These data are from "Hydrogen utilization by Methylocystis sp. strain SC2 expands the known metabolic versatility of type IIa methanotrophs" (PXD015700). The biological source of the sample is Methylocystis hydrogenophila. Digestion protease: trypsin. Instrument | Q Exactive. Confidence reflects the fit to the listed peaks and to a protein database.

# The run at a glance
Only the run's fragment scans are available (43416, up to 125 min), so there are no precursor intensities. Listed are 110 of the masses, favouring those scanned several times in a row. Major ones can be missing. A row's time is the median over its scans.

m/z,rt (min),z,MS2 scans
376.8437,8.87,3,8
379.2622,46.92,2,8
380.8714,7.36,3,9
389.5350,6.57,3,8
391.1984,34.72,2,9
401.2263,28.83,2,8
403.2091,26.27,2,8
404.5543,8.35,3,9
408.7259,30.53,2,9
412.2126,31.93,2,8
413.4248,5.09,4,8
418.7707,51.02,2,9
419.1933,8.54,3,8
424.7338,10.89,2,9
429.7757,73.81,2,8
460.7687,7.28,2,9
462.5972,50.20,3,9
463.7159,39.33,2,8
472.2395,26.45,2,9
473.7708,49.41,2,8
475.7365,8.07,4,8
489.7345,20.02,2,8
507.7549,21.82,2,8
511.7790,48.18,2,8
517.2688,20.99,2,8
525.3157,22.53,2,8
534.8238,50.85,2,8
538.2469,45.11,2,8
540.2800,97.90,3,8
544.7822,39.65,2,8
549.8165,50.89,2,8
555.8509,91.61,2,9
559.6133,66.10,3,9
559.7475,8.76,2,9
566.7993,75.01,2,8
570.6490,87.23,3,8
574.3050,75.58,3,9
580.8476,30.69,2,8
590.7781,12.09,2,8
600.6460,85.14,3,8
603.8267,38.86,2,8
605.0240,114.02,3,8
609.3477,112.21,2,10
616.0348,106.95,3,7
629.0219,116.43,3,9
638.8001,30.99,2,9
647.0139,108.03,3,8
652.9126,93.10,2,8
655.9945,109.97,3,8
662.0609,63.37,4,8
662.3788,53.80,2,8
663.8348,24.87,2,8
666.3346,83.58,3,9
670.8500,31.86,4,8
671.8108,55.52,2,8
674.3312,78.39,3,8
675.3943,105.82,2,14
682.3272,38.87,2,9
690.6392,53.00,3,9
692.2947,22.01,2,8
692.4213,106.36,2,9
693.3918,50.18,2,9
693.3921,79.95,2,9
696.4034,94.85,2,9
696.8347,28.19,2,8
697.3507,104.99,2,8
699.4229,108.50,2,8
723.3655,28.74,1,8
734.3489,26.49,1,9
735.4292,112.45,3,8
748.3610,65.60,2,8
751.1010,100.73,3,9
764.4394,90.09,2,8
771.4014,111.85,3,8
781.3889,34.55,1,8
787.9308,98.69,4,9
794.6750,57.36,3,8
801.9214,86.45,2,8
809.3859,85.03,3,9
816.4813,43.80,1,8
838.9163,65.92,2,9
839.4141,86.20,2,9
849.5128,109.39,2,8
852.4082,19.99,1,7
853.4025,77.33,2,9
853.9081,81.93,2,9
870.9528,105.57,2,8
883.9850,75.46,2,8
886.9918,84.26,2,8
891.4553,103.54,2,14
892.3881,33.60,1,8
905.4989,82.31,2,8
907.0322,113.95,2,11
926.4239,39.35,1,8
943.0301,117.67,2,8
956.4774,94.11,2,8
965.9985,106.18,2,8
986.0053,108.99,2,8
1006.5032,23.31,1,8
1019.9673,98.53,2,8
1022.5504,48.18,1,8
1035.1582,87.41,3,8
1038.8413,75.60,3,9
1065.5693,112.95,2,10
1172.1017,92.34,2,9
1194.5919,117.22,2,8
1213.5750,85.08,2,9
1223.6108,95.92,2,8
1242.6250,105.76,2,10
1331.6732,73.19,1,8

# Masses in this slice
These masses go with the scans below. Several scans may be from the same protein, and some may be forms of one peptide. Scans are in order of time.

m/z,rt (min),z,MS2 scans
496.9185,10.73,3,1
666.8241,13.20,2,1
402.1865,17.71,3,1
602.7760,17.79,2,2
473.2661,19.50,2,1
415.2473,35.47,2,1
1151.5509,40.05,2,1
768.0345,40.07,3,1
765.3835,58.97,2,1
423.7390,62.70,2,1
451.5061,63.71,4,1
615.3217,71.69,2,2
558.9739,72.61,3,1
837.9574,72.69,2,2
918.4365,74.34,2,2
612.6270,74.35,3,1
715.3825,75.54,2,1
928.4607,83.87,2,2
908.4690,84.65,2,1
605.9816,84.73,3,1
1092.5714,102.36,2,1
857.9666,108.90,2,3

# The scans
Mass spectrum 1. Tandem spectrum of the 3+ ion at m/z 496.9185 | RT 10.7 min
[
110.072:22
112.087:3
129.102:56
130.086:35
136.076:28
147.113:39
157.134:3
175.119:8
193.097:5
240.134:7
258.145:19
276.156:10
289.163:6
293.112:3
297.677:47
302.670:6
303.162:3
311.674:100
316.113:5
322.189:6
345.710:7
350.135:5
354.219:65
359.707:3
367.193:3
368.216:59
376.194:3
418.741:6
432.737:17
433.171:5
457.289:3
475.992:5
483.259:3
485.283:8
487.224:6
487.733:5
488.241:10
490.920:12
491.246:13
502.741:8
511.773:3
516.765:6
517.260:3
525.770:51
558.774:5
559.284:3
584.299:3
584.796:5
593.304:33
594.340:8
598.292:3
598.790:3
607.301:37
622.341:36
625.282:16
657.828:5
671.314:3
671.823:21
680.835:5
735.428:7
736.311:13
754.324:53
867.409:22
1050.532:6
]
Interpretation: RKAEHIEEGYEK, probability 99%
Source protein: Plasmid stabilization protein (F7D13_10970, A0ABX6EKD0, Methylocystis rosea)
Annotation:
- immonium H, 110.07
- immonium R-NH3, 112.09
- y1-H2O, 129.10
- y1-NH3, 130.09
- immonium Y, 136.08
- y1, 147.11
- y2-H2O, 258.15
- y2, 276.16
- int(YE), 293.11
- b5-H2O²⁺, 302.67
- b5-NH3²⁺, 303.16
- b5²⁺, 311.67
- int(EEG), 316.11
- int(EGY), 350.14
- b6-NH3²⁺, 359.71
- b6²⁺, 368.22
- b7²⁺, 432.74
- a4, 457.29
- b4, 485.28
- p-H2O³⁺, 490.92
- p-NH3³⁺, 491.25
- y8²⁺, 502.74
- b9-H2O²⁺, 516.77
- b9-NH3²⁺, 517.26
- b9²⁺, 525.77
- b10-H2O²⁺, 598.29
- b10-NH3²⁺, 598.79
- b10²⁺, 607.30
- b5, 622.34
- y5, 625.28
- b11²⁺, 671.82
- b6, 735.43
- y6-H2O, 736.31
- y6, 754.32
- y7, 867.41
- b9, 1050.53

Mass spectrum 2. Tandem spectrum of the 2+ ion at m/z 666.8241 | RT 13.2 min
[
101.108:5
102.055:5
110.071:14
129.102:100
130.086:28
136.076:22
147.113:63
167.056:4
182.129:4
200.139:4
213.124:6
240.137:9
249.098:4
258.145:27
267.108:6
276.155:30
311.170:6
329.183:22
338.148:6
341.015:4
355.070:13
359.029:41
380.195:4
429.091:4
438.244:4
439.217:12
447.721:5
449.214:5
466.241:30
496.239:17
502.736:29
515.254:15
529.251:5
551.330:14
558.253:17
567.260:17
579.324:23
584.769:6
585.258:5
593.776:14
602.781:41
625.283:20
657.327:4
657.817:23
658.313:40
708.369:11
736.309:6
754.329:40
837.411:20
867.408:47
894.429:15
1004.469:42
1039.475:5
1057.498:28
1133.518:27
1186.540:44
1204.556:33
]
Compared with scan 1, the neutral mass is about 156.10 Da lighter. The peaks in common include scan 1's y1, y2, y5, y6, y7 and y8²⁺. Moved by the same mass, divided by the ion's charge: scan 1's b4 to 329.18 (b3 here), b5 to 466.24 (b4 here), b6 to 579.32 (b5 here), b9 to 894.43 (b8 here), b9²⁺ to 447.72 (b8²⁺ here).
Interpretation: KAEHIEEGYEK, probability 99%
Source protein: Plasmid stabilization protein (F7D13_10970, A0ABX6EKD0, Methylocystis rosea)
Annotation:
- a1, 101.11
- immonium E, 102.06
- immonium H, 110.07
- y1-H2O, 129.10
- y1-NH3, 130.09
- immonium Y, 136.08
- y1, 147.11
- b2-H2O, 182.13
- b2, 200.14
- int(EH-H2O), 249.10
- y2-H2O, 258.15
- int(EH), 267.11
- y2, 276.16
- b3-H2O, 311.17
- b3, 329.18
- int(AEH), 338.15
- int(EHI), 380.20
- a4, 438.24
- y3, 439.22
- b8²⁺, 447.72
- b4-NH3, 449.21
- b4, 466.24
- y4, 496.24
- y8²⁺, 502.74
- b9²⁺, 529.25
- a5, 551.33
- y9-H2O²⁺, 558.25
- y9²⁺, 567.26
- b5, 579.32
- b10-H2O²⁺, 584.77
- b10-NH3²⁺, 585.26
- b10²⁺, 593.78
- y10²⁺, 602.78
- y5, 625.28
- p-H2O²⁺, 657.82
- p-NH3²⁺, 658.31
- b6, 708.37
- y6-H2O, 736.31
- y6, 754.33
- b7, 837.41
- y7, 867.41
- b8, 894.43
- y8, 1004.47
- b9-H2O, 1039.48
- b9, 1057.50
- y9, 1133.52
- b10, 1186.54
- y10, 1204.56

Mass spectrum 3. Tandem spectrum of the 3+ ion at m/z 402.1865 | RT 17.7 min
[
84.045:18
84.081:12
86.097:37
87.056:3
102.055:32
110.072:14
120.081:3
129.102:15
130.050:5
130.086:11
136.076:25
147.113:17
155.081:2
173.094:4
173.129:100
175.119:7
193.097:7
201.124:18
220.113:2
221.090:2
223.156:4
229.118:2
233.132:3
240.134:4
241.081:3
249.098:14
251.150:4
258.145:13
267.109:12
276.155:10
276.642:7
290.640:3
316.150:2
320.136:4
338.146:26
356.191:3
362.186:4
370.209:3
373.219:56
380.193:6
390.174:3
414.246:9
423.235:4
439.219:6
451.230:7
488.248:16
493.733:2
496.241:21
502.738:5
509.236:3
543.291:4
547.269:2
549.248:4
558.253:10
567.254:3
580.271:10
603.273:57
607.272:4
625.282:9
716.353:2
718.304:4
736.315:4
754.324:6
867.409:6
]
Relative to scan 2, this peptide measures about 128.10 Da lighter. Shared peaks include scan 2's y2, y3, y4, y5, y6, y7, y8²⁺ and y9²⁺. Moved by the same mass: that scan's b4 to 338.15 (b3 here), b5 to 451.23 (b4 here), b6 to 580.27 (b5 here).
Interpretation: AEHIEEGYEK, probability 99%
Source protein: Plasmid stabilization protein (F7D13_10970, A0ABX6EKD0, Methylocystis rosea)
Annotation:
- immonium E-H2O, 84.05
- immonium K-NH3, 84.08
- immonium L/I, 86.10
- immonium E, 102.06
- immonium H, 110.07
- y1-H2O, 129.10
- y1-NH3, 130.09
- immonium Y, 136.08
- y1, 147.11
- a2, 173.09
- y3²⁺, 220.11
- y2-H2O, 258.15
- y2, 276.16
- b5²⁺, 290.64
- b3-H2O, 320.14
- b3, 338.15
- int(EHI), 380.19
- a4, 423.24
- y3, 439.22
- b4, 451.23
- y8-H2O²⁺, 493.73
- y4, 496.24
- y8²⁺, 502.74
- int(EHIE), 509.24
- y9-H2O²⁺, 558.25
- y9²⁺, 567.25
- b5, 580.27
- y5-H2O, 607.27
- y5, 625.28
- y6-H2O, 736.32
- y6, 754.32
- y7, 867.41

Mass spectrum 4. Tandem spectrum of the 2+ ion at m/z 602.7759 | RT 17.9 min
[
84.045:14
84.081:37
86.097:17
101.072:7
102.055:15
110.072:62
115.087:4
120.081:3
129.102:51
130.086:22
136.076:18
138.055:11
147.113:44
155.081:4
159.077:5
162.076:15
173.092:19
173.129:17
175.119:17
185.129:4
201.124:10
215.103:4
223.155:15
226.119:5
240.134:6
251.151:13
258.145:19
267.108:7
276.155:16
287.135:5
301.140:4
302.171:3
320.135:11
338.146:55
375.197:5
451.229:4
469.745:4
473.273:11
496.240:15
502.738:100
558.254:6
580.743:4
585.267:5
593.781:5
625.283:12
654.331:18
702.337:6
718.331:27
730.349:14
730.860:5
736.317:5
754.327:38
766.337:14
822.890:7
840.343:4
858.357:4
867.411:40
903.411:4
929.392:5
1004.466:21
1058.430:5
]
The same neutral mass as scan 3, at another charge and at about the same time. Recurring here: scan 3's b4, y1, y2, y4, y5, y6, y7 and y8²⁺.
Interpretation: AEHIEEGYEK, probability 99%
Source protein: Plasmid stabilization protein (F7D13_10970, A0ABX6EKD0, Methylocystis rosea)
Annotation:
- immonium E-H2O, 84.05
- immonium K-NH3, 84.08
- immonium L/I, 86.10
- immonium E, 102.06
- immonium H, 110.07
- y1-H2O, 129.10
- y1-NH3, 130.09
- immonium Y, 136.08
- y1, 147.11
- a2, 173.09
- int(HI-CO), 223.16
- int(HI), 251.15
- y2-H2O, 258.15
- int(EH), 267.11
- y2, 276.16
- b3-H2O, 320.14
- b3, 338.15
- b4, 451.23
- y4, 496.24
- y8²⁺, 502.74
- y9-H2O²⁺, 558.25
- y5, 625.28
- y6-H2O, 736.32
- y6, 754.33
- b7, 766.34
- y7, 867.41
- b8, 929.39
- y8, 1004.47

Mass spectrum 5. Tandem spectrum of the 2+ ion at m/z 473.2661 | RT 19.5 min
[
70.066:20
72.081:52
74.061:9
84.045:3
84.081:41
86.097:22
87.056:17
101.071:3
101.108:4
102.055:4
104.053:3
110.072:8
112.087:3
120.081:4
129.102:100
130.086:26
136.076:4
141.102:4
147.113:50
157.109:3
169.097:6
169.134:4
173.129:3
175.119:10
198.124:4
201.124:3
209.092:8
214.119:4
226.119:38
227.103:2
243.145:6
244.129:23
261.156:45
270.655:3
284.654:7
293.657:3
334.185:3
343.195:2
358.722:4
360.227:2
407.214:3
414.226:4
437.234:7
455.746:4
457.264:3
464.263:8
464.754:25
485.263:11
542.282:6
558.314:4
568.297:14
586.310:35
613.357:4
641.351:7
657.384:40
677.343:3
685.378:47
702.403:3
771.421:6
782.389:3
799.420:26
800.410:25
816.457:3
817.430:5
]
Interpretation: RAWATVNK, probability 98%
Source protein: Plasmid stabilization protein (F7D13_10970, A0ABX6EKD0, Methylocystis rosea)
Annotation:
- immonium V, 72.08
- immonium T, 74.06
- immonium K-NH3, 84.08
- immonium N, 87.06
- immonium K, 101.11
- immonium R-NH3, 112.09
- y1-H2O, 129.10
- y1-NH3, 130.09
- y1, 147.11
- int(TV-CO), 173.13
- int(TV), 201.12
- int(VN), 214.12
- y2-H2O, 243.15
- y2-NH3, 244.13
- y2, 261.16
- b5-H2O²⁺, 284.65
- b5²⁺, 293.66
- b6-H2O²⁺, 334.19
- b6²⁺, 343.20
- y3, 360.23
- b3, 414.23
- a4, 457.26
- p-H2O²⁺, 464.26
- p-NH3²⁺, 464.75
- b4, 485.26
- a5, 558.31
- b5-H2O, 568.30
- b5, 586.31
- a6, 657.38
- b6, 685.38
- y7-H2O, 771.42
- b7-NH3, 782.39
- b7, 799.42

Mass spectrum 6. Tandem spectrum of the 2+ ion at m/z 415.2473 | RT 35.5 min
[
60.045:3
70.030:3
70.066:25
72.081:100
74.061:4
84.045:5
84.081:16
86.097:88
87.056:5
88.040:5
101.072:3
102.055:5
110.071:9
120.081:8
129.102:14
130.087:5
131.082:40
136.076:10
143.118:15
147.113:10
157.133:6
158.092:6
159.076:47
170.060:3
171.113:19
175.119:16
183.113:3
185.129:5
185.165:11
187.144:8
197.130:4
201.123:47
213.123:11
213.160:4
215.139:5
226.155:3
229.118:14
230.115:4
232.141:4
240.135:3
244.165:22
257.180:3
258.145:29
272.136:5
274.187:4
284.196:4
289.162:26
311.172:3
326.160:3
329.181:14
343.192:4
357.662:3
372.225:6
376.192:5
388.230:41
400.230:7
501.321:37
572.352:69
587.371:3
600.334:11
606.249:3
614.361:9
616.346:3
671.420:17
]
Interpretation: SAVALVGGR, probability 99%
Source protein: Probable nicotinate-nucleotide pyrophosphorylase [carboxylating] (EHO51_06210, A0A3G8M307, Methylocystis rosea)
Annotation:
- a1, 60.05
- immonium V, 72.08
- immonium L/I, 86.10
- a2, 131.08
- int(AV-CO), 143.12
- int(AL-CO), 157.13
- y1-NH3, 158.09
- b2, 159.08
- int(AV), 171.11
- y1, 175.12
- int(AL), 185.13
- int(LV-CO), 185.17
- int(LV), 213.16
- y2, 232.14
- b3-H2O, 240.14
- b3, 258.15
- y3-NH3, 272.14
- int(VAL), 284.20
- y3, 289.16
- b4-H2O, 311.17
- b4, 329.18
- y4, 388.23
- y6, 572.35
- y7, 671.42

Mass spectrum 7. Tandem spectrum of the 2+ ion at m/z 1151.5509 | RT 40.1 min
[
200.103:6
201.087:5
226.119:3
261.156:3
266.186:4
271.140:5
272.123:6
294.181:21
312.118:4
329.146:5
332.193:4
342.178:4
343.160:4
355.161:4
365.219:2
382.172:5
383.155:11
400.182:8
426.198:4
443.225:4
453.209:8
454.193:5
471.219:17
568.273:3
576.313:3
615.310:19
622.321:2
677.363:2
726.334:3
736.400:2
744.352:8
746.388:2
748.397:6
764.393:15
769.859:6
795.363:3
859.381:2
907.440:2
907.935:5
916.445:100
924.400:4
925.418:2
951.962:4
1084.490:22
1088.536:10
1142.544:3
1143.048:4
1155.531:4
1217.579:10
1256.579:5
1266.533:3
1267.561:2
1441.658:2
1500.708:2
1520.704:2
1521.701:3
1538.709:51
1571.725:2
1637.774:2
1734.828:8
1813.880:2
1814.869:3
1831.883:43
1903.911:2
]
Interpretation: QAEAAPPVPGQTAPQDEPGEANK, probability 99%
Source protein: Pyruvate dehydrogenase E1 component subunit beta (EHO51_06450, A0A3G8M6G8, Methylocystis rosea)
Annotation:
- b2, 200.10
- int(AE), 201.09
- int(PQ), 226.12
- y2, 261.16
- int(AEA), 272.12
- int(PPV), 294.18
- b3-NH3, 312.12
- b3, 329.15
- y3, 332.19
- int(AEAA), 343.16
- int(PGEA), 355.16
- int(APPV), 365.22
- b4-H2O, 382.17
- b4-NH3, 383.16
- b4, 400.18
- y4-H2O, 443.23
- b5-H2O, 453.21
- b5-NH3, 454.19
- b5, 471.22
- b6, 568.27
- int(PPVPGQ), 576.31
- y6, 615.31
- a8, 736.40
- y7, 744.35
- b8-H2O, 746.39
- b8, 764.39
- y15²⁺, 769.86
- y8, 859.38
- y18-H2O²⁺, 907.44
- y18-NH3²⁺, 907.94
- y18²⁺, 916.45
- y19²⁺, 951.96
- y10, 1084.49
- p-H2O²⁺, 1142.54
- p-NH3²⁺, 1143.05
- y11, 1155.53
- y12, 1256.58
- y14, 1441.66
- y15-H2O, 1520.70
- y15-H2O 13C, 1521.70
- y15, 1538.71
- y16, 1637.77
- y17, 1734.83
- y18-H2O, 1813.88
- y18-NH3, 1814.87
- y18, 1831.88

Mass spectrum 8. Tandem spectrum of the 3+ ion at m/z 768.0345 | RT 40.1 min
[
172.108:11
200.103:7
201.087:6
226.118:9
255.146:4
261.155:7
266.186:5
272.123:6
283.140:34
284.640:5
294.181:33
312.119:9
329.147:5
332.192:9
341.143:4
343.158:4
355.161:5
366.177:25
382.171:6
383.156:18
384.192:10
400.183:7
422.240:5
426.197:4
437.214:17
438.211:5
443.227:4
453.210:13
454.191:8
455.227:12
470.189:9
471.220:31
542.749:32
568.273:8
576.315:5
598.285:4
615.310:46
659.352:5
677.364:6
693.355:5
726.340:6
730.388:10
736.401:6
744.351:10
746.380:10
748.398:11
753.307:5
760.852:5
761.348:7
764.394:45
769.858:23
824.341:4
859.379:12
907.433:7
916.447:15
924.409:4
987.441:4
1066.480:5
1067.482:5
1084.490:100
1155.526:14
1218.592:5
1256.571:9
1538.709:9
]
Same neutral mass as scan 7, in a different charge state and at about the same time. Shared peaks include that scan's y7, y8, y10, y11, y12, y15, y15²⁺ and y18²⁺.
Interpretation: QAEAAPPVPGQTAPQDEPGEANK, probability 99%
Source protein: Pyruvate dehydrogenase E1 component subunit beta (EHO51_06450, A0A3G8M6G8, Methylocystis rosea)
Annotation:
- a2, 172.11
- b2, 200.10
- int(AE), 201.09
- int(PQ), 226.12
- y2, 261.16
- int(AEA), 272.12
- int(PGQ), 283.14
- int(PPV), 294.18
- b3-NH3, 312.12
- b3, 329.15
- y3, 332.19
- int(PQD), 341.14
- int(PGEA), 355.16
- b4-H2O, 382.17
- b4-NH3, 383.16
- b4, 400.18
- y4-H2O, 443.23
- b5-H2O, 453.21
- b5-NH3, 454.19
- int(PGQTA), 455.23
- int(PQDE), 470.19
- b5, 471.22
- y10²⁺, 542.75
- b6, 568.27
- int(PPVPGQ), 576.32
- y6-NH3, 598.29
- y6, 615.31
- y7-H2O, 726.34
- a8, 736.40
- y7, 744.35
- b8-H2O, 746.38
- y15-H2O²⁺, 760.85
- y15-NH3²⁺, 761.35
- b8, 764.39
- y15²⁺, 769.86
- y8, 859.38
- y18-H2O²⁺, 907.43
- y18²⁺, 916.45
- y9, 987.44
- y10-H2O, 1066.48
- y10-H2O 13C, 1067.48
- y10, 1084.49
- y11, 1155.53
- y12, 1256.57
- y15, 1538.71

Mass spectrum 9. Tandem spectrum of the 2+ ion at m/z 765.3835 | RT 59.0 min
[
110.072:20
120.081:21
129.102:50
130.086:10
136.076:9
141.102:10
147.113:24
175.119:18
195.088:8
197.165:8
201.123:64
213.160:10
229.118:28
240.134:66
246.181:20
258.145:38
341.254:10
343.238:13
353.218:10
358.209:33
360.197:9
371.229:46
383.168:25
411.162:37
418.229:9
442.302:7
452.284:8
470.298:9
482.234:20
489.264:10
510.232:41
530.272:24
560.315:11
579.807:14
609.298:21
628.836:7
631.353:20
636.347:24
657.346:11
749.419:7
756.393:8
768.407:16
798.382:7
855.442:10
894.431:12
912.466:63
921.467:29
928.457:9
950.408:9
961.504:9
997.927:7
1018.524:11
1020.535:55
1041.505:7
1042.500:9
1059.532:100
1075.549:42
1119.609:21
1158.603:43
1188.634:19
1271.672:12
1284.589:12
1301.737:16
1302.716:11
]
Interpretation: SEGHVVGDIFAGDVK, probability 99%
Source protein: ribose-phosphate diphosphokinase (F7D13_04735, A0ABX6EHP6, Methylocystis rosea)
Annotation:
- immonium H, 110.07
- immonium F, 120.08
- y1-H2O, 129.10
- y1-NH3, 130.09
- y1, 147.11
- y2, 246.18
- a4, 383.17
- b4, 411.16
- y4, 418.23
- a5, 482.23
- y5, 489.26
- b5, 510.23
- b6, 609.30
- y12²⁺, 628.84
- y13²⁺, 657.35
- y7, 749.42
- b9, 894.43
- y9, 921.47
- y10, 1020.54
- b10, 1041.51
- b10 13C, 1042.50
- y11, 1119.61
- b13, 1284.59

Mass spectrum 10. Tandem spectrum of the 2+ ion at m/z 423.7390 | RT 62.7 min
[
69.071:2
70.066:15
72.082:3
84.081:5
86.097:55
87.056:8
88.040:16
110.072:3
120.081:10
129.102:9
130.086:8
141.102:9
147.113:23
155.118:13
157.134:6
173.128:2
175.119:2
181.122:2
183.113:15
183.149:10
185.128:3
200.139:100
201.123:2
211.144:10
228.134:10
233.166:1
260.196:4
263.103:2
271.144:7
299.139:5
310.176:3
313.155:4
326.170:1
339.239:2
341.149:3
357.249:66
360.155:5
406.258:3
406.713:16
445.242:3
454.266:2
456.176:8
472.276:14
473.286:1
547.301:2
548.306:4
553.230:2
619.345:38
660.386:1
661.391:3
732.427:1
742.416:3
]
Interpretation: NIFDPIK, probability 99%
Source protein: DUF938 domain-containing protein (EHO51_14355, A0A3G8M8J1, Methylocystis rosea)
Annotation:
- immonium P, 70.07
- immonium K-NH3, 84.08
- immonium L/I, 86.10
- a1, 87.06
- immonium D, 88.04
- immonium F, 120.08
- y1-H2O, 129.10
- y1-NH3, 130.09
- y1, 147.11
- int(PI-CO), 183.15
- a2, 200.14
- int(PI), 211.14
- b2, 228.13
- y2, 260.20
- int(FD), 263.10
- y5²⁺, 310.18
- int(DPI), 326.17
- y3-H2O, 339.24
- y3, 357.25
- int(FDP), 360.16
- y4-H2O, 454.27
- y4, 472.28
- y5, 619.35
- y6, 732.43

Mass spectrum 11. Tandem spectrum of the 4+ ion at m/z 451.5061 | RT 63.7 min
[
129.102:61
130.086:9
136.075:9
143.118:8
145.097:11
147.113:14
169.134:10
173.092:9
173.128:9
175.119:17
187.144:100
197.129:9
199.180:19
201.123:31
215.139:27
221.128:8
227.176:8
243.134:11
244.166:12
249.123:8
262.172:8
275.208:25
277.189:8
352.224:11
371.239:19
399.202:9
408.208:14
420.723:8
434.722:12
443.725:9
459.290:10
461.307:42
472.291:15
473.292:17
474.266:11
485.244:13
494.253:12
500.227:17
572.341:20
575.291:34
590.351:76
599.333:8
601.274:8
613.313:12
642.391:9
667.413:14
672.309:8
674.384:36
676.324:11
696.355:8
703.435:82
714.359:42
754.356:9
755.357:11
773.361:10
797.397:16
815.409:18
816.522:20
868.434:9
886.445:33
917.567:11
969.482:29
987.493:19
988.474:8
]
Interpretation: TLRPMDTATIIESVKK, probability 99%
Source protein: Pyruvate dehydrogenase E1 component subunit beta (EHO51_06450, A0A3G8M6G8, Methylocystis rosea)
Annotation:
- y1-H2O, 129.10
- y1-NH3, 130.09
- int(TA-CO), 145.10
- y1, 147.11
- int(TA), 173.09
- a2, 187.14
- b2-H2O, 197.13
- int(II-CO), 199.18
- b2, 215.14
- int(II), 227.18
- int(IE), 243.13
- y2, 275.21
- y6²⁺, 352.22
- b3, 371.24
- b7-H2O²⁺, 399.20
- b7²⁺, 408.21
- b8-H2O²⁺, 434.72
- b8²⁺, 443.73
- y8²⁺, 459.29
- y4, 461.31
- b9-H2O²⁺, 485.24
- b9²⁺, 494.25
- int(RPMD), 500.23
- y5-H2O, 572.34
- y5, 590.35
- b5, 599.33
- b6-H2O, 696.36
- y6, 703.44
- b6, 714.36
- b7-H2O, 797.40
- b7, 815.41
- y7, 816.52
- b8-H2O, 868.43
- b8, 886.45
- y8, 917.57
- b9-H2O, 969.48
- b9, 987.49

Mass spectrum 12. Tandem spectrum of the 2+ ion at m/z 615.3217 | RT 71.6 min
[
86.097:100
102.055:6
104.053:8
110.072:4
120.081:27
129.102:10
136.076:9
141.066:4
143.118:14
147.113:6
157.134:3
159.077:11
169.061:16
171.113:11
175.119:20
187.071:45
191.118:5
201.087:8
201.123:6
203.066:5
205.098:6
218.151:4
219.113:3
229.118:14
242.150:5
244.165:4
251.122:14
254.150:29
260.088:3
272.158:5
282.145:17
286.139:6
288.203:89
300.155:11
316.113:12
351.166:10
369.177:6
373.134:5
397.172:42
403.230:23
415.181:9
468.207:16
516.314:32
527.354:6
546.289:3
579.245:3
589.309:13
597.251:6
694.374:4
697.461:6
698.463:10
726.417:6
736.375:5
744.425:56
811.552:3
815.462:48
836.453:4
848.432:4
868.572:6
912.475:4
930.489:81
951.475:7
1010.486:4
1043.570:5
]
Interpretation: EGIDAEVIDLR, probability 99%
Source protein: Pyruvate dehydrogenase E1 component subunit beta (EHO51_06450, A0A3G8M6G8, Methylocystis rosea)
Annotation:
- immonium L/I, 86.10
- a1, 102.06
- int(GI-CO), 143.12
- a2, 159.08
- b2-H2O, 169.06
- int(GI), 171.11
- y1, 175.12
- b2, 187.07
- int(AE), 201.09
- int(ID-CO), 201.12
- int(ID), 229.12
- a3, 272.16
- b3-H2O, 282.15
- int(GID), 286.14
- y2, 288.20
- b3, 300.16
- int(DAE), 316.11
- b4-H2O, 397.17
- y3, 403.23
- b4, 415.18
- b5-H2O, 468.21
- y4, 516.31
- b6-H2O, 597.25
- y6-H2O, 726.42
- y6, 744.43
- y7, 815.46
- y8-H2O, 912.48
- y8, 930.49
- y9, 1043.57

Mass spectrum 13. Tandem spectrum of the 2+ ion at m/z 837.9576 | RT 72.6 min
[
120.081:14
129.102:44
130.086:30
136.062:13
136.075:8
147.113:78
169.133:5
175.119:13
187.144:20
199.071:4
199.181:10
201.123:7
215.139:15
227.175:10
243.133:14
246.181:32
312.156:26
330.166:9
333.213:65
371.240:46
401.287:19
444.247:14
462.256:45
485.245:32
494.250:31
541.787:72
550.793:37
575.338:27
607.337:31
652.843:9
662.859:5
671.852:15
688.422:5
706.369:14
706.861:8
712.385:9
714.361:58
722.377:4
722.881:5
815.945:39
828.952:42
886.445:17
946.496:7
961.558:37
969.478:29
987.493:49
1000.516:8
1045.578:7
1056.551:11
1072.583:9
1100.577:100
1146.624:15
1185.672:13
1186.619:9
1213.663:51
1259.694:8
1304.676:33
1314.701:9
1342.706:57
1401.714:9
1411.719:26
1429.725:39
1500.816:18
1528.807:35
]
Compared with scan 11, this peptide measures about 128.09 Da lighter. The peaks in common include scan 11's b2, b3, b6, b8, b9, b9²⁺ and y1. Moved by the same mass: scan 11's y4 to 333.21 (y3 here), y5 to 462.26 (y4 here), y6 to 575.34 (y5 here), y7 to 688.42 (y6 here).
Interpretation: TLRPMDTATIIESVK, probability 99%
Source protein: Pyruvate dehydrogenase E1 component subunit beta (EHO51_06450, A0A3G8M6G8, Methylocystis rosea)
Annotation:
- y1-H2O, 129.10
- y1-NH3, 130.09
- y1, 147.11
- a2, 187.14
- int(II-CO), 199.18
- b2, 215.14
- int(II), 227.18
- int(IE), 243.13
- y2, 246.18
- int(IES-H2O), 312.16
- int(IES), 330.17
- y3, 333.21
- b3, 371.24
- y4-H2O, 444.25
- y4, 462.26
- b9-H2O²⁺, 485.25
- b9²⁺, 494.25
- b10-H2O²⁺, 541.79
- b10²⁺, 550.79
- y5, 575.34
- b11²⁺, 607.34
- y12²⁺, 652.84
- b12²⁺, 671.85
- y6, 688.42
- b13-H2O²⁺, 706.37
- b13-NH3²⁺, 706.86
- b6, 714.36
- y13-NH3²⁺, 722.38
- y13-NH3²⁺ 13C, 722.88
- p-H2O²⁺, 828.95
- b8, 886.45
- y9, 961.56
- b9-H2O, 969.48
- b9, 987.49
- a10, 1072.58
- b10, 1100.58
- a11, 1185.67
- b11, 1213.66
- y12, 1304.68
- a12, 1314.70
- b12, 1342.71
- b13-H2O, 1411.72
- b13, 1429.73
- a14, 1500.82
- b14, 1528.81

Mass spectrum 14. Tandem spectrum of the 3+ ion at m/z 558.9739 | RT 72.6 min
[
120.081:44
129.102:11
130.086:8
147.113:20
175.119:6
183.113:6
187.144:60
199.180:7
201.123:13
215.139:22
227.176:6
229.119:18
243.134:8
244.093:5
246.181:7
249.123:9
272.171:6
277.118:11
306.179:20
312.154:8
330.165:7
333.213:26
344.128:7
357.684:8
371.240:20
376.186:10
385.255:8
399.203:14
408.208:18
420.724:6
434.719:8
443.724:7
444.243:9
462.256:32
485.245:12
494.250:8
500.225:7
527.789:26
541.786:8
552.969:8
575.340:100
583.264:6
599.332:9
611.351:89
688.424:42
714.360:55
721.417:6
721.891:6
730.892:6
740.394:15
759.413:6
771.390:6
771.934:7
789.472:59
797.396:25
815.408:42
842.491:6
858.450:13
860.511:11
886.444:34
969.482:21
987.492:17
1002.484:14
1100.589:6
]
The same neutral mass as scan 13, at another charge and at about the same time. Recurring here: scan 13's b9, b9²⁺, y1, y2, y3, y4, y5 and y6.
Interpretation: TLRPMDTATIIESVK, probability 99%
Source protein: Pyruvate dehydrogenase E1 component subunit beta (EHO51_06450, A0A3G8M6G8, Methylocystis rosea)
Annotation:
- y1-H2O, 129.10
- y1-NH3, 130.09
- y1, 147.11
- a2, 187.14
- int(II-CO), 199.18
- b2, 215.14
- int(II), 227.18
- int(IE), 243.13
- y2, 246.18
- int(IES-H2O), 312.15
- int(IES), 330.17
- y3, 333.21
- int(PMD), 344.13
- b6²⁺, 357.68
- b3, 371.24
- b7-H2O²⁺, 399.20
- b7²⁺, 408.21
- b8-H2O²⁺, 434.72
- b8²⁺, 443.72
- y4-H2O, 444.24
- y4, 462.26
- b9-H2O²⁺, 485.25
- b9²⁺, 494.25
- int(RPMD), 500.23
- b10-H2O²⁺, 541.79
- p-H2O³⁺, 552.97
- y5, 575.34
- b5, 599.33
- y6, 688.42
- b6, 714.36
- y13-H2O²⁺, 721.89
- y13²⁺, 730.89
- y7, 789.47
- b7-H2O, 797.40
- b7, 815.41
- y8-H2O, 842.49
- a8, 858.45
- y8, 860.51
- b8, 886.44
- b9-H2O, 969.48
- b9, 987.49
Further peaks fit a co-eluting peptide: LDFEPELPR, 2+, precursor 558.29. Ions: y1 175.12, b2 229.12, y2 272.17, b3 376.19, y3 385.26, y5 611.35, y6 740.39, y8 1002.48

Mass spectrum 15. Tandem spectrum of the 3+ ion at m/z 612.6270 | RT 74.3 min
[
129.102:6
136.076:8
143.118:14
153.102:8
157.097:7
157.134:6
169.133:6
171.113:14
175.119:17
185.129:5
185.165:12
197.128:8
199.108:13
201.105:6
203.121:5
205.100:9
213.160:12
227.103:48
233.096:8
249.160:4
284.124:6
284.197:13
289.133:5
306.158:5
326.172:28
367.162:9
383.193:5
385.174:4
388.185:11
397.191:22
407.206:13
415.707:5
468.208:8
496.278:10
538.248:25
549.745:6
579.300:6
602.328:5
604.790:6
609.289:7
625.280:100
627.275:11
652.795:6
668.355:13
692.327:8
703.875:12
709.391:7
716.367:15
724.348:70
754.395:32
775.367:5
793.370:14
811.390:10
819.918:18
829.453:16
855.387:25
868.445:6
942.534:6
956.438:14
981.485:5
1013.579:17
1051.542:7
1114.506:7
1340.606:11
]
Interpretation: VAPEVPEGTTMVSMTMR, probability 99%
Source protein: Pyruvate dehydrogenase E1 component subunit beta (EHO51_06450, A0A3G8M6G8, Methylocystis rosea)
Annotation:
- a2, 143.12
- b2-H2O, 153.10
- int(VP-CO), 169.13
- b2, 171.11
- y1, 175.12
- int(VP), 197.13
- int(PE-CO), 199.11
- int(TM-CO), 205.10
- int(PE), 227.10
- int(TM), 233.10
- int(PEG), 284.12
- y2-NH3, 289.13
- y2, 306.16
- int(PEV), 326.17
- int(VPEG), 383.19
- int(PEGT), 385.17
- y3, 407.21
- b5, 496.28
- y4, 538.25
- int(PEVPEG), 609.29
- y5, 625.28
- y6, 724.35
- y7, 855.39
- y8, 956.44
- b10, 981.49
- y10, 1114.51
- y12, 1340.61

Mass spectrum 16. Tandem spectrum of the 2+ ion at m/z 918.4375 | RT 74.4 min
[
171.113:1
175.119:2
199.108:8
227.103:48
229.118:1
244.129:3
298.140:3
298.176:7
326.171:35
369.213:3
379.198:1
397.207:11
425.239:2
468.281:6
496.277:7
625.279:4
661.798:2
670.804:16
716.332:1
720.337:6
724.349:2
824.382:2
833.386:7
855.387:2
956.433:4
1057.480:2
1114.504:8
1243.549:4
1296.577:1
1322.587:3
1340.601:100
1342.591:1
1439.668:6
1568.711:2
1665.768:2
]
Same neutral mass as scan 15, at another charge and at about the same time. Shared peaks include scan 15's b5, y1, y5, y6, y7, y8, y10 and y12.
Interpretation: VAPEVPEGTTMVSMTMR, probability 99%
Source protein: Pyruvate dehydrogenase E1 component subunit beta (EHO51_06450, A0A3G8M6G8, Methylocystis rosea)
Annotation:
- b2, 171.11
- y1, 175.12
- int(PE-CO), 199.11
- int(PE), 227.10
- int(EV), 229.12
- int(APE), 298.14
- int(PEV), 326.17
- a4, 369.21
- b4-H2O, 379.20
- b4, 397.21
- a5, 468.28
- b5, 496.28
- y5, 625.28
- y12-H2O²⁺, 661.80
- y12²⁺, 670.80
- y13²⁺, 720.34
- y6, 724.35
- y15-H2O²⁺, 824.38
- y15²⁺, 833.39
- y7, 855.39
- y8, 956.43
- y9, 1057.48
- y10, 1114.50
- y11, 1243.55
- y12-H2O, 1322.59
- y12, 1340.60
- y13, 1439.67
- y14, 1568.71
- y15, 1665.77

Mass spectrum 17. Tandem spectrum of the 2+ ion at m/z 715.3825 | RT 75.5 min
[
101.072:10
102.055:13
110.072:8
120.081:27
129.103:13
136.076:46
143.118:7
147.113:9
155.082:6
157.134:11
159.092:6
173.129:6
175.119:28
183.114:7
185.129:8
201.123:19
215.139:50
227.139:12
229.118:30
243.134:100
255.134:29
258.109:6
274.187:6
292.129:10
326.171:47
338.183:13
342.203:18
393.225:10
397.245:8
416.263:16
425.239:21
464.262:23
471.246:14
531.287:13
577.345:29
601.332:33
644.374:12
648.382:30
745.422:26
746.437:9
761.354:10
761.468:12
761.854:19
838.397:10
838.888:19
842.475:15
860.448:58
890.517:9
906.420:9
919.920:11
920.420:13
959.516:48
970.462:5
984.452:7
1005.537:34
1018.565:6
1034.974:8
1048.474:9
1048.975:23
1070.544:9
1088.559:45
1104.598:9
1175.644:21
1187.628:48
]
Interpretation: VEIEVDTLDQLR, probability 99%
Source protein: Probable nicotinate-nucleotide pyrophosphorylase [carboxylating] (EHO51_06210, A0A3G8M307, Methylocystis rosea)
Annotation:
- immonium Q, 101.07
- immonium E, 102.06
- y1, 175.12
- a2, 201.12
- b2, 229.12
- b3, 342.20
- y3, 416.26
- b4, 471.25
- y4, 531.29
- y5, 644.37
- y6, 745.42
- y7, 860.45
- y8, 959.52
- y9-H2O, 1070.54
- y9, 1088.56

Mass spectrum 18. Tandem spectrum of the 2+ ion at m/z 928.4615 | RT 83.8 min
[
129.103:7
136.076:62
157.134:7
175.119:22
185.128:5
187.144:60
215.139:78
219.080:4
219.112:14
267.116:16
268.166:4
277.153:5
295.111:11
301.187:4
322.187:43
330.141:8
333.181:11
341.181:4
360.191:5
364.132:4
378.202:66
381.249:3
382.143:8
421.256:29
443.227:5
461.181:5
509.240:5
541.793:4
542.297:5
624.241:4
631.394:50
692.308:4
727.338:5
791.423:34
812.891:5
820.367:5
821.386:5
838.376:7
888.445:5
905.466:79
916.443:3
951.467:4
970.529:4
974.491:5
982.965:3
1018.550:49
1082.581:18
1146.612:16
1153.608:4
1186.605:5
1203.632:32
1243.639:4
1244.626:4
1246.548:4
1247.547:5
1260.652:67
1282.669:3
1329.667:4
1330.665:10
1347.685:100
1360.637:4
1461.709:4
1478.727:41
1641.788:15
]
Interpretation: TLYMSGGQINC[Carbamidomethyl]PIVFR, probability 99%
Source protein: Pyruvate dehydrogenase E1 component subunit beta (EHO51_06450, A0A3G8M6G8, Methylocystis rosea)
Annotation:
- immonium Y, 136.08
- y1, 175.12
- a2, 187.14
- b2, 215.14
- int(MS), 219.08
- int(YM-CO), 267.12
- int(LY), 277.15
- int(YM), 295.11
- y2, 322.19
- int(SGGQ), 330.14
- b3-H2O, 360.19
- int(YMS-H2O), 364.13
- b3, 378.20
- int(YMS), 382.14
- y3, 421.26
- b4, 509.24
- y5, 631.39
- b7-H2O, 692.31
- y6, 791.42
- y14-NH3²⁺, 812.89
- b8-H2O, 820.37
- b8, 838.38
- y7-NH3, 888.45
- y7, 905.47
- b9, 951.47
- y8, 1018.55
- y9, 1146.61
- y10-NH3, 1186.61
- y10, 1203.63
- y11, 1260.65
- y12-H2O, 1329.67
- y12-NH3, 1330.67
- y12, 1347.69
- y13-NH3, 1461.71
- y13, 1478.73
- y14, 1641.79

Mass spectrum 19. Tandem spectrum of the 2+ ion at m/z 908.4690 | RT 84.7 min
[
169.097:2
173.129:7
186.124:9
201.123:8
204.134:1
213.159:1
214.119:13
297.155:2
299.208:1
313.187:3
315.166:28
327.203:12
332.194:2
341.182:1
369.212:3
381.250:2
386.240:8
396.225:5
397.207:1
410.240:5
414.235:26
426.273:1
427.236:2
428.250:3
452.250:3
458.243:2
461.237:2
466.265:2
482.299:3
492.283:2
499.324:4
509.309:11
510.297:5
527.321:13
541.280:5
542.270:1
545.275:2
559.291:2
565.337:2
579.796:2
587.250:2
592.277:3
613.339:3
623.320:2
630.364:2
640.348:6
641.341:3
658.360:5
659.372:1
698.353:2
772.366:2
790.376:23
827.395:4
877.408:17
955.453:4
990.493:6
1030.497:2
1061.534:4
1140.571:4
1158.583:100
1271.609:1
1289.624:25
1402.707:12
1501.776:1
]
Interpretation: TVNVLMPALSPTMEQGK, probability 99%
Source protein: Pyruvate dehydrogenase E1 component subunit beta (EHO51_06450, A0A3G8M6G8, Methylocystis rosea)
Annotation:
- int(PA), 169.10
- a2, 173.13
- y2-H2O, 186.12
- b2, 201.12
- y2, 204.13
- int(VL), 213.16
- int(VN), 214.12
- b3-H2O, 297.16
- int(VNV), 313.19
- b3, 315.17
- int(NVL), 327.20
- y3, 332.19
- int(PALS), 369.21
- a4, 386.24
- b4-H2O, 396.23
- b4-NH3, 397.21
- b4, 414.24
- int(VNVL), 426.27
- int(NVLM), 458.24
- y4, 461.24
- int(PALSP), 466.27
- a5, 499.32
- b5-H2O, 509.31
- b5-NH3, 510.30
- b5, 527.32
- y11²⁺, 579.80
- int(PTMEQ), 587.25
- y5, 592.28
- a6, 630.36
- b6-H2O, 640.35
- b6, 658.36
- y7-H2O, 772.37
- y7, 790.38
- y8, 877.41
- y9, 990.49
- y10, 1061.53
- y11-H2O, 1140.57
- y11, 1158.58
- y12-H2O, 1271.61
- y12, 1289.62
- y13, 1402.71
- y14, 1501.78

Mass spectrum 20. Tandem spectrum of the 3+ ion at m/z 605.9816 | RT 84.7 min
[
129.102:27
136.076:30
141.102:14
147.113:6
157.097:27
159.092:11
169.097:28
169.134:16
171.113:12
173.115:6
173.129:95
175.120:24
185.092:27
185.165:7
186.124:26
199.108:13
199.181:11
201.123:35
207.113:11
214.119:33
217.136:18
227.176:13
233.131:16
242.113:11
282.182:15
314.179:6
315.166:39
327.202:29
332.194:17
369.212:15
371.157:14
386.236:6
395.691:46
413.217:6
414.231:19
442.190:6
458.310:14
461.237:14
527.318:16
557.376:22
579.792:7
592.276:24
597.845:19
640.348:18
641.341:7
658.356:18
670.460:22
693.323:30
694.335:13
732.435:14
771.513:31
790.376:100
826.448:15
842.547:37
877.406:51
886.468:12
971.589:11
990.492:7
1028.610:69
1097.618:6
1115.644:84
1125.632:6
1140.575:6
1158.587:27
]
The same neutral mass as scan 19, at another charge and at about the same time. Shared peaks include scan 19's y3, y4, y5, y7, y8, y9, y11 and y11²⁺.
Interpretation: TVNVLMPALSPTMEQGK, probability 99%
Source protein: Pyruvate dehydrogenase E1 component subunit beta (EHO51_06450, A0A3G8M6G8, Methylocystis rosea)
Annotation:
- y1-H2O, 129.10
- int(PA-CO), 141.10
- y1, 147.11
- int(SP-CO), 157.10
- int(PA), 169.10
- int(PT-CO), 171.11
- a2, 173.13
- int(SP), 185.09
- y2-H2O, 186.12
- int(PT), 199.11
- b2, 201.12
- int(VN), 214.12
- int(PAL), 282.18
- y3-H2O, 314.18
- b3, 315.17
- int(NVL), 327.20
- y3, 332.19
- int(PALS), 369.21
- a4, 386.24
- y7²⁺, 395.69
- b4, 414.23
- y4, 461.24
- b5, 527.32
- y11²⁺, 579.79
- y5, 592.28
- b6-H2O, 640.35
- b6, 658.36
- y6, 693.32
- y7, 790.38
- b8, 826.45
- y8, 877.41
- y9, 990.49
- y11-H2O, 1140.58
- y11, 1158.59

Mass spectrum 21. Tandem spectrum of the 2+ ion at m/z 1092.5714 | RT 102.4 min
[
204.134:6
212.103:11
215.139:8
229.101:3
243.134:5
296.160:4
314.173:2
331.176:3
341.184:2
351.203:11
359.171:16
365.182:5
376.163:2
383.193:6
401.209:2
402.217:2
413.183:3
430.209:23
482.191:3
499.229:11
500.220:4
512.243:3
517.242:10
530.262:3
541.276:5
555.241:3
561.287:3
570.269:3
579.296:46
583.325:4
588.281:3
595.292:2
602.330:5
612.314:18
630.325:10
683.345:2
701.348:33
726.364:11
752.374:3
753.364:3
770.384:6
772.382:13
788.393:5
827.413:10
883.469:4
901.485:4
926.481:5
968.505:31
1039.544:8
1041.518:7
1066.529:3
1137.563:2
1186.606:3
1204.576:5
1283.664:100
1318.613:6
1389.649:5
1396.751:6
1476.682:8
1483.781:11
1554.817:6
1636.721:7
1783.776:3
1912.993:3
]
Interpretation: unassigned

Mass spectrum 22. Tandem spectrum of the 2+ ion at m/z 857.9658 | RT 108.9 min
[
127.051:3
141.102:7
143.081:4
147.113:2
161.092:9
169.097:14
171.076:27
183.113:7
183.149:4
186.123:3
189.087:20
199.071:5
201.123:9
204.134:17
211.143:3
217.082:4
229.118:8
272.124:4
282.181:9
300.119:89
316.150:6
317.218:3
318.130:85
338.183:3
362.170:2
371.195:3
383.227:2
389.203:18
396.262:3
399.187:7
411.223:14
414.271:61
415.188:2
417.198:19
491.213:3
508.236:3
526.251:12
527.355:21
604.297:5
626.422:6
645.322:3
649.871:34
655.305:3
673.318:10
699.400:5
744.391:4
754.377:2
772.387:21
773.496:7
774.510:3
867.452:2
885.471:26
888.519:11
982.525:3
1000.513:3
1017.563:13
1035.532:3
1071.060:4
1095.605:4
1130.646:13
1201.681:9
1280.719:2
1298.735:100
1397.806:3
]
Interpretation: TSEVPALEDFVLPIGK, probability 99%
Source protein: Pyruvate dehydrogenase E1 component subunit beta (EHO51_06450, A0A3G8M6G8, Methylocystis rosea)
Annotation:
- int(PA-CO), 141.10
- y1, 147.11
- a2, 161.09
- int(PA), 169.10
- b2-H2O, 171.08
- int(LP-CO), 183.15
- y2-H2O, 186.12
- b2, 189.09
- int(SE-H2O), 199.07
- int(EV-CO), 201.12
- y2, 204.13
- int(LP), 211.14
- int(SE), 217.08
- int(EV), 229.12
- int(PAL), 282.18
- b3-H2O, 300.12
- int(SEV), 316.15
- y3, 317.22
- b3, 318.13
- int(DFV), 362.17
- a4, 389.20
- y4-H2O, 396.26
- b4-H2O, 399.19
- int(PALE), 411.22
- y4, 414.27
- b4, 417.20
- int(EDFV), 491.21
- int(PALED), 526.25
- y5, 527.36
- y6, 626.42
- y12²⁺, 649.87
- int(PALEDF), 673.32
- y13²⁺, 699.40
- y7, 773.50
- y8, 888.52
- y9, 1017.56
- y10, 1130.65
- y11, 1201.68
- y12-H2O, 1280.72
- y12, 1298.74
- y13, 1397.81

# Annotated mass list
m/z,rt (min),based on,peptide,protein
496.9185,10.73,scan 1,RKAEHIEEGYEK,Plasmid stabilization protein (A0ABX6EKD0)
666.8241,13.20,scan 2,KAEHIEEGYEK,Plasmid stabilization protein (A0ABX6EKD0)
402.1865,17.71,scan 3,AEHIEEGYEK,Plasmid stabilization protein (A0ABX6EKD0)
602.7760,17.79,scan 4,AEHIEEGYEK,Plasmid stabilization protein (A0ABX6EKD0)
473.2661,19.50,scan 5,RAWATVNK,Plasmid stabilization protein (A0ABX6EKD0)
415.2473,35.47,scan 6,SAVALVGGR,Probable nicotinate-nucleotide pyrophosphorylase [carboxylating] (A0A3G8M307)
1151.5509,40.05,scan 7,QAEAAPPVPGQTAPQDEPGEANK,Pyruvate dehydrogenase E1 component subunit beta (A0A3G8M6G8)
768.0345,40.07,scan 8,QAEAAPPVPGQTAPQDEPGEANK,Pyruvate dehydrogenase E1 component subunit beta (A0A3G8M6G8)
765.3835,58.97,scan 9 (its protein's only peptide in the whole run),SEGHVVGDIFAGDVK,ribose-phosphate diphosphokinase (A0ABX6EHP6) (rests on one peptide)
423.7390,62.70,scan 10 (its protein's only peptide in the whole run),NIFDPIK,DUF938 domain-containing protein (A0A3G8M8J1) (rests on one peptide)
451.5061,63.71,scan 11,TLRPMDTATIIESVKK,Pyruvate dehydrogenase E1 component subunit beta (A0A3G8M6G8)
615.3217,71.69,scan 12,EGIDAEVIDLR,Pyruvate dehydrogenase E1 component subunit beta (A0A3G8M6G8)
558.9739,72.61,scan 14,TLRPMDTATIIESVK,Pyruvate dehydrogenase E1 component subunit beta (A0A3G8M6G8)
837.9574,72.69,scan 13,TLRPMDTATIIESVK,Pyruvate dehydrogenase E1 component subunit beta (A0A3G8M6G8)
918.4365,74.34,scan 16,VAPEVPEGTTMVSMTMR,Pyruvate dehydrogenase E1 component subunit beta (A0A3G8M6G8)
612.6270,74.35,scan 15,VAPEVPEGTTMVSMTMR,Pyruvate dehydrogenase E1 component subunit beta (A0A3G8M6G8)
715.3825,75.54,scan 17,VEIEVDTLDQLR,Probable nicotinate-nucleotide pyrophosphorylase [carboxylating] (A0A3G8M307)
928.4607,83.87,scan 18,TLYMSGGQINC[Carbamidomethyl]PIVFR,Pyruvate dehydrogenase E1 component subunit beta (A0A3G8M6G8)
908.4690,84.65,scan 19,TVNVLMPALSPTMEQGK,Pyruvate dehydrogenase E1 component subunit beta (A0A3G8M6G8)
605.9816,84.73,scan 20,TVNVLMPALSPTMEQGK,Pyruvate dehydrogenase E1 component subunit beta (A0A3G8M6G8)
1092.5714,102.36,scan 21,not assigned,-
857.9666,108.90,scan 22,TSEVPALEDFVLPIGK,Pyruvate dehydrogenase E1 component subunit beta (A0A3G8M6G8)

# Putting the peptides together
- Scans 1, 2, 3, 4 and 5: 4 peptides of Plasmid stabilization protein (F7D13_10970, A0ABX6EKD0, Methylocystis rosea). These scans cover residues 15-26 and 37-44 of its 103 residues.
- Scans 6 and 17: 2 peptides of Probable nicotinate-nucleotide pyrophosphorylase [carboxylating] (EHO51_06210, A0A3G8M307, Methylocystis rosea). These scans cover residues 196-207 and 229-237 of its 283 residues.
- Scans 7, 8, 11, 12, 13, 14, 15, 16, 18, 19, 20 and 22: 8 peptides of Pyruvate dehydrogenase E1 component subunit beta (EHO51_06450, A0A3G8M6G8, Methylocystis rosea). These scans cover residues 2-18, 105-127, 154-170, 264-279, 343-358 and 390-416 of its 489 residues.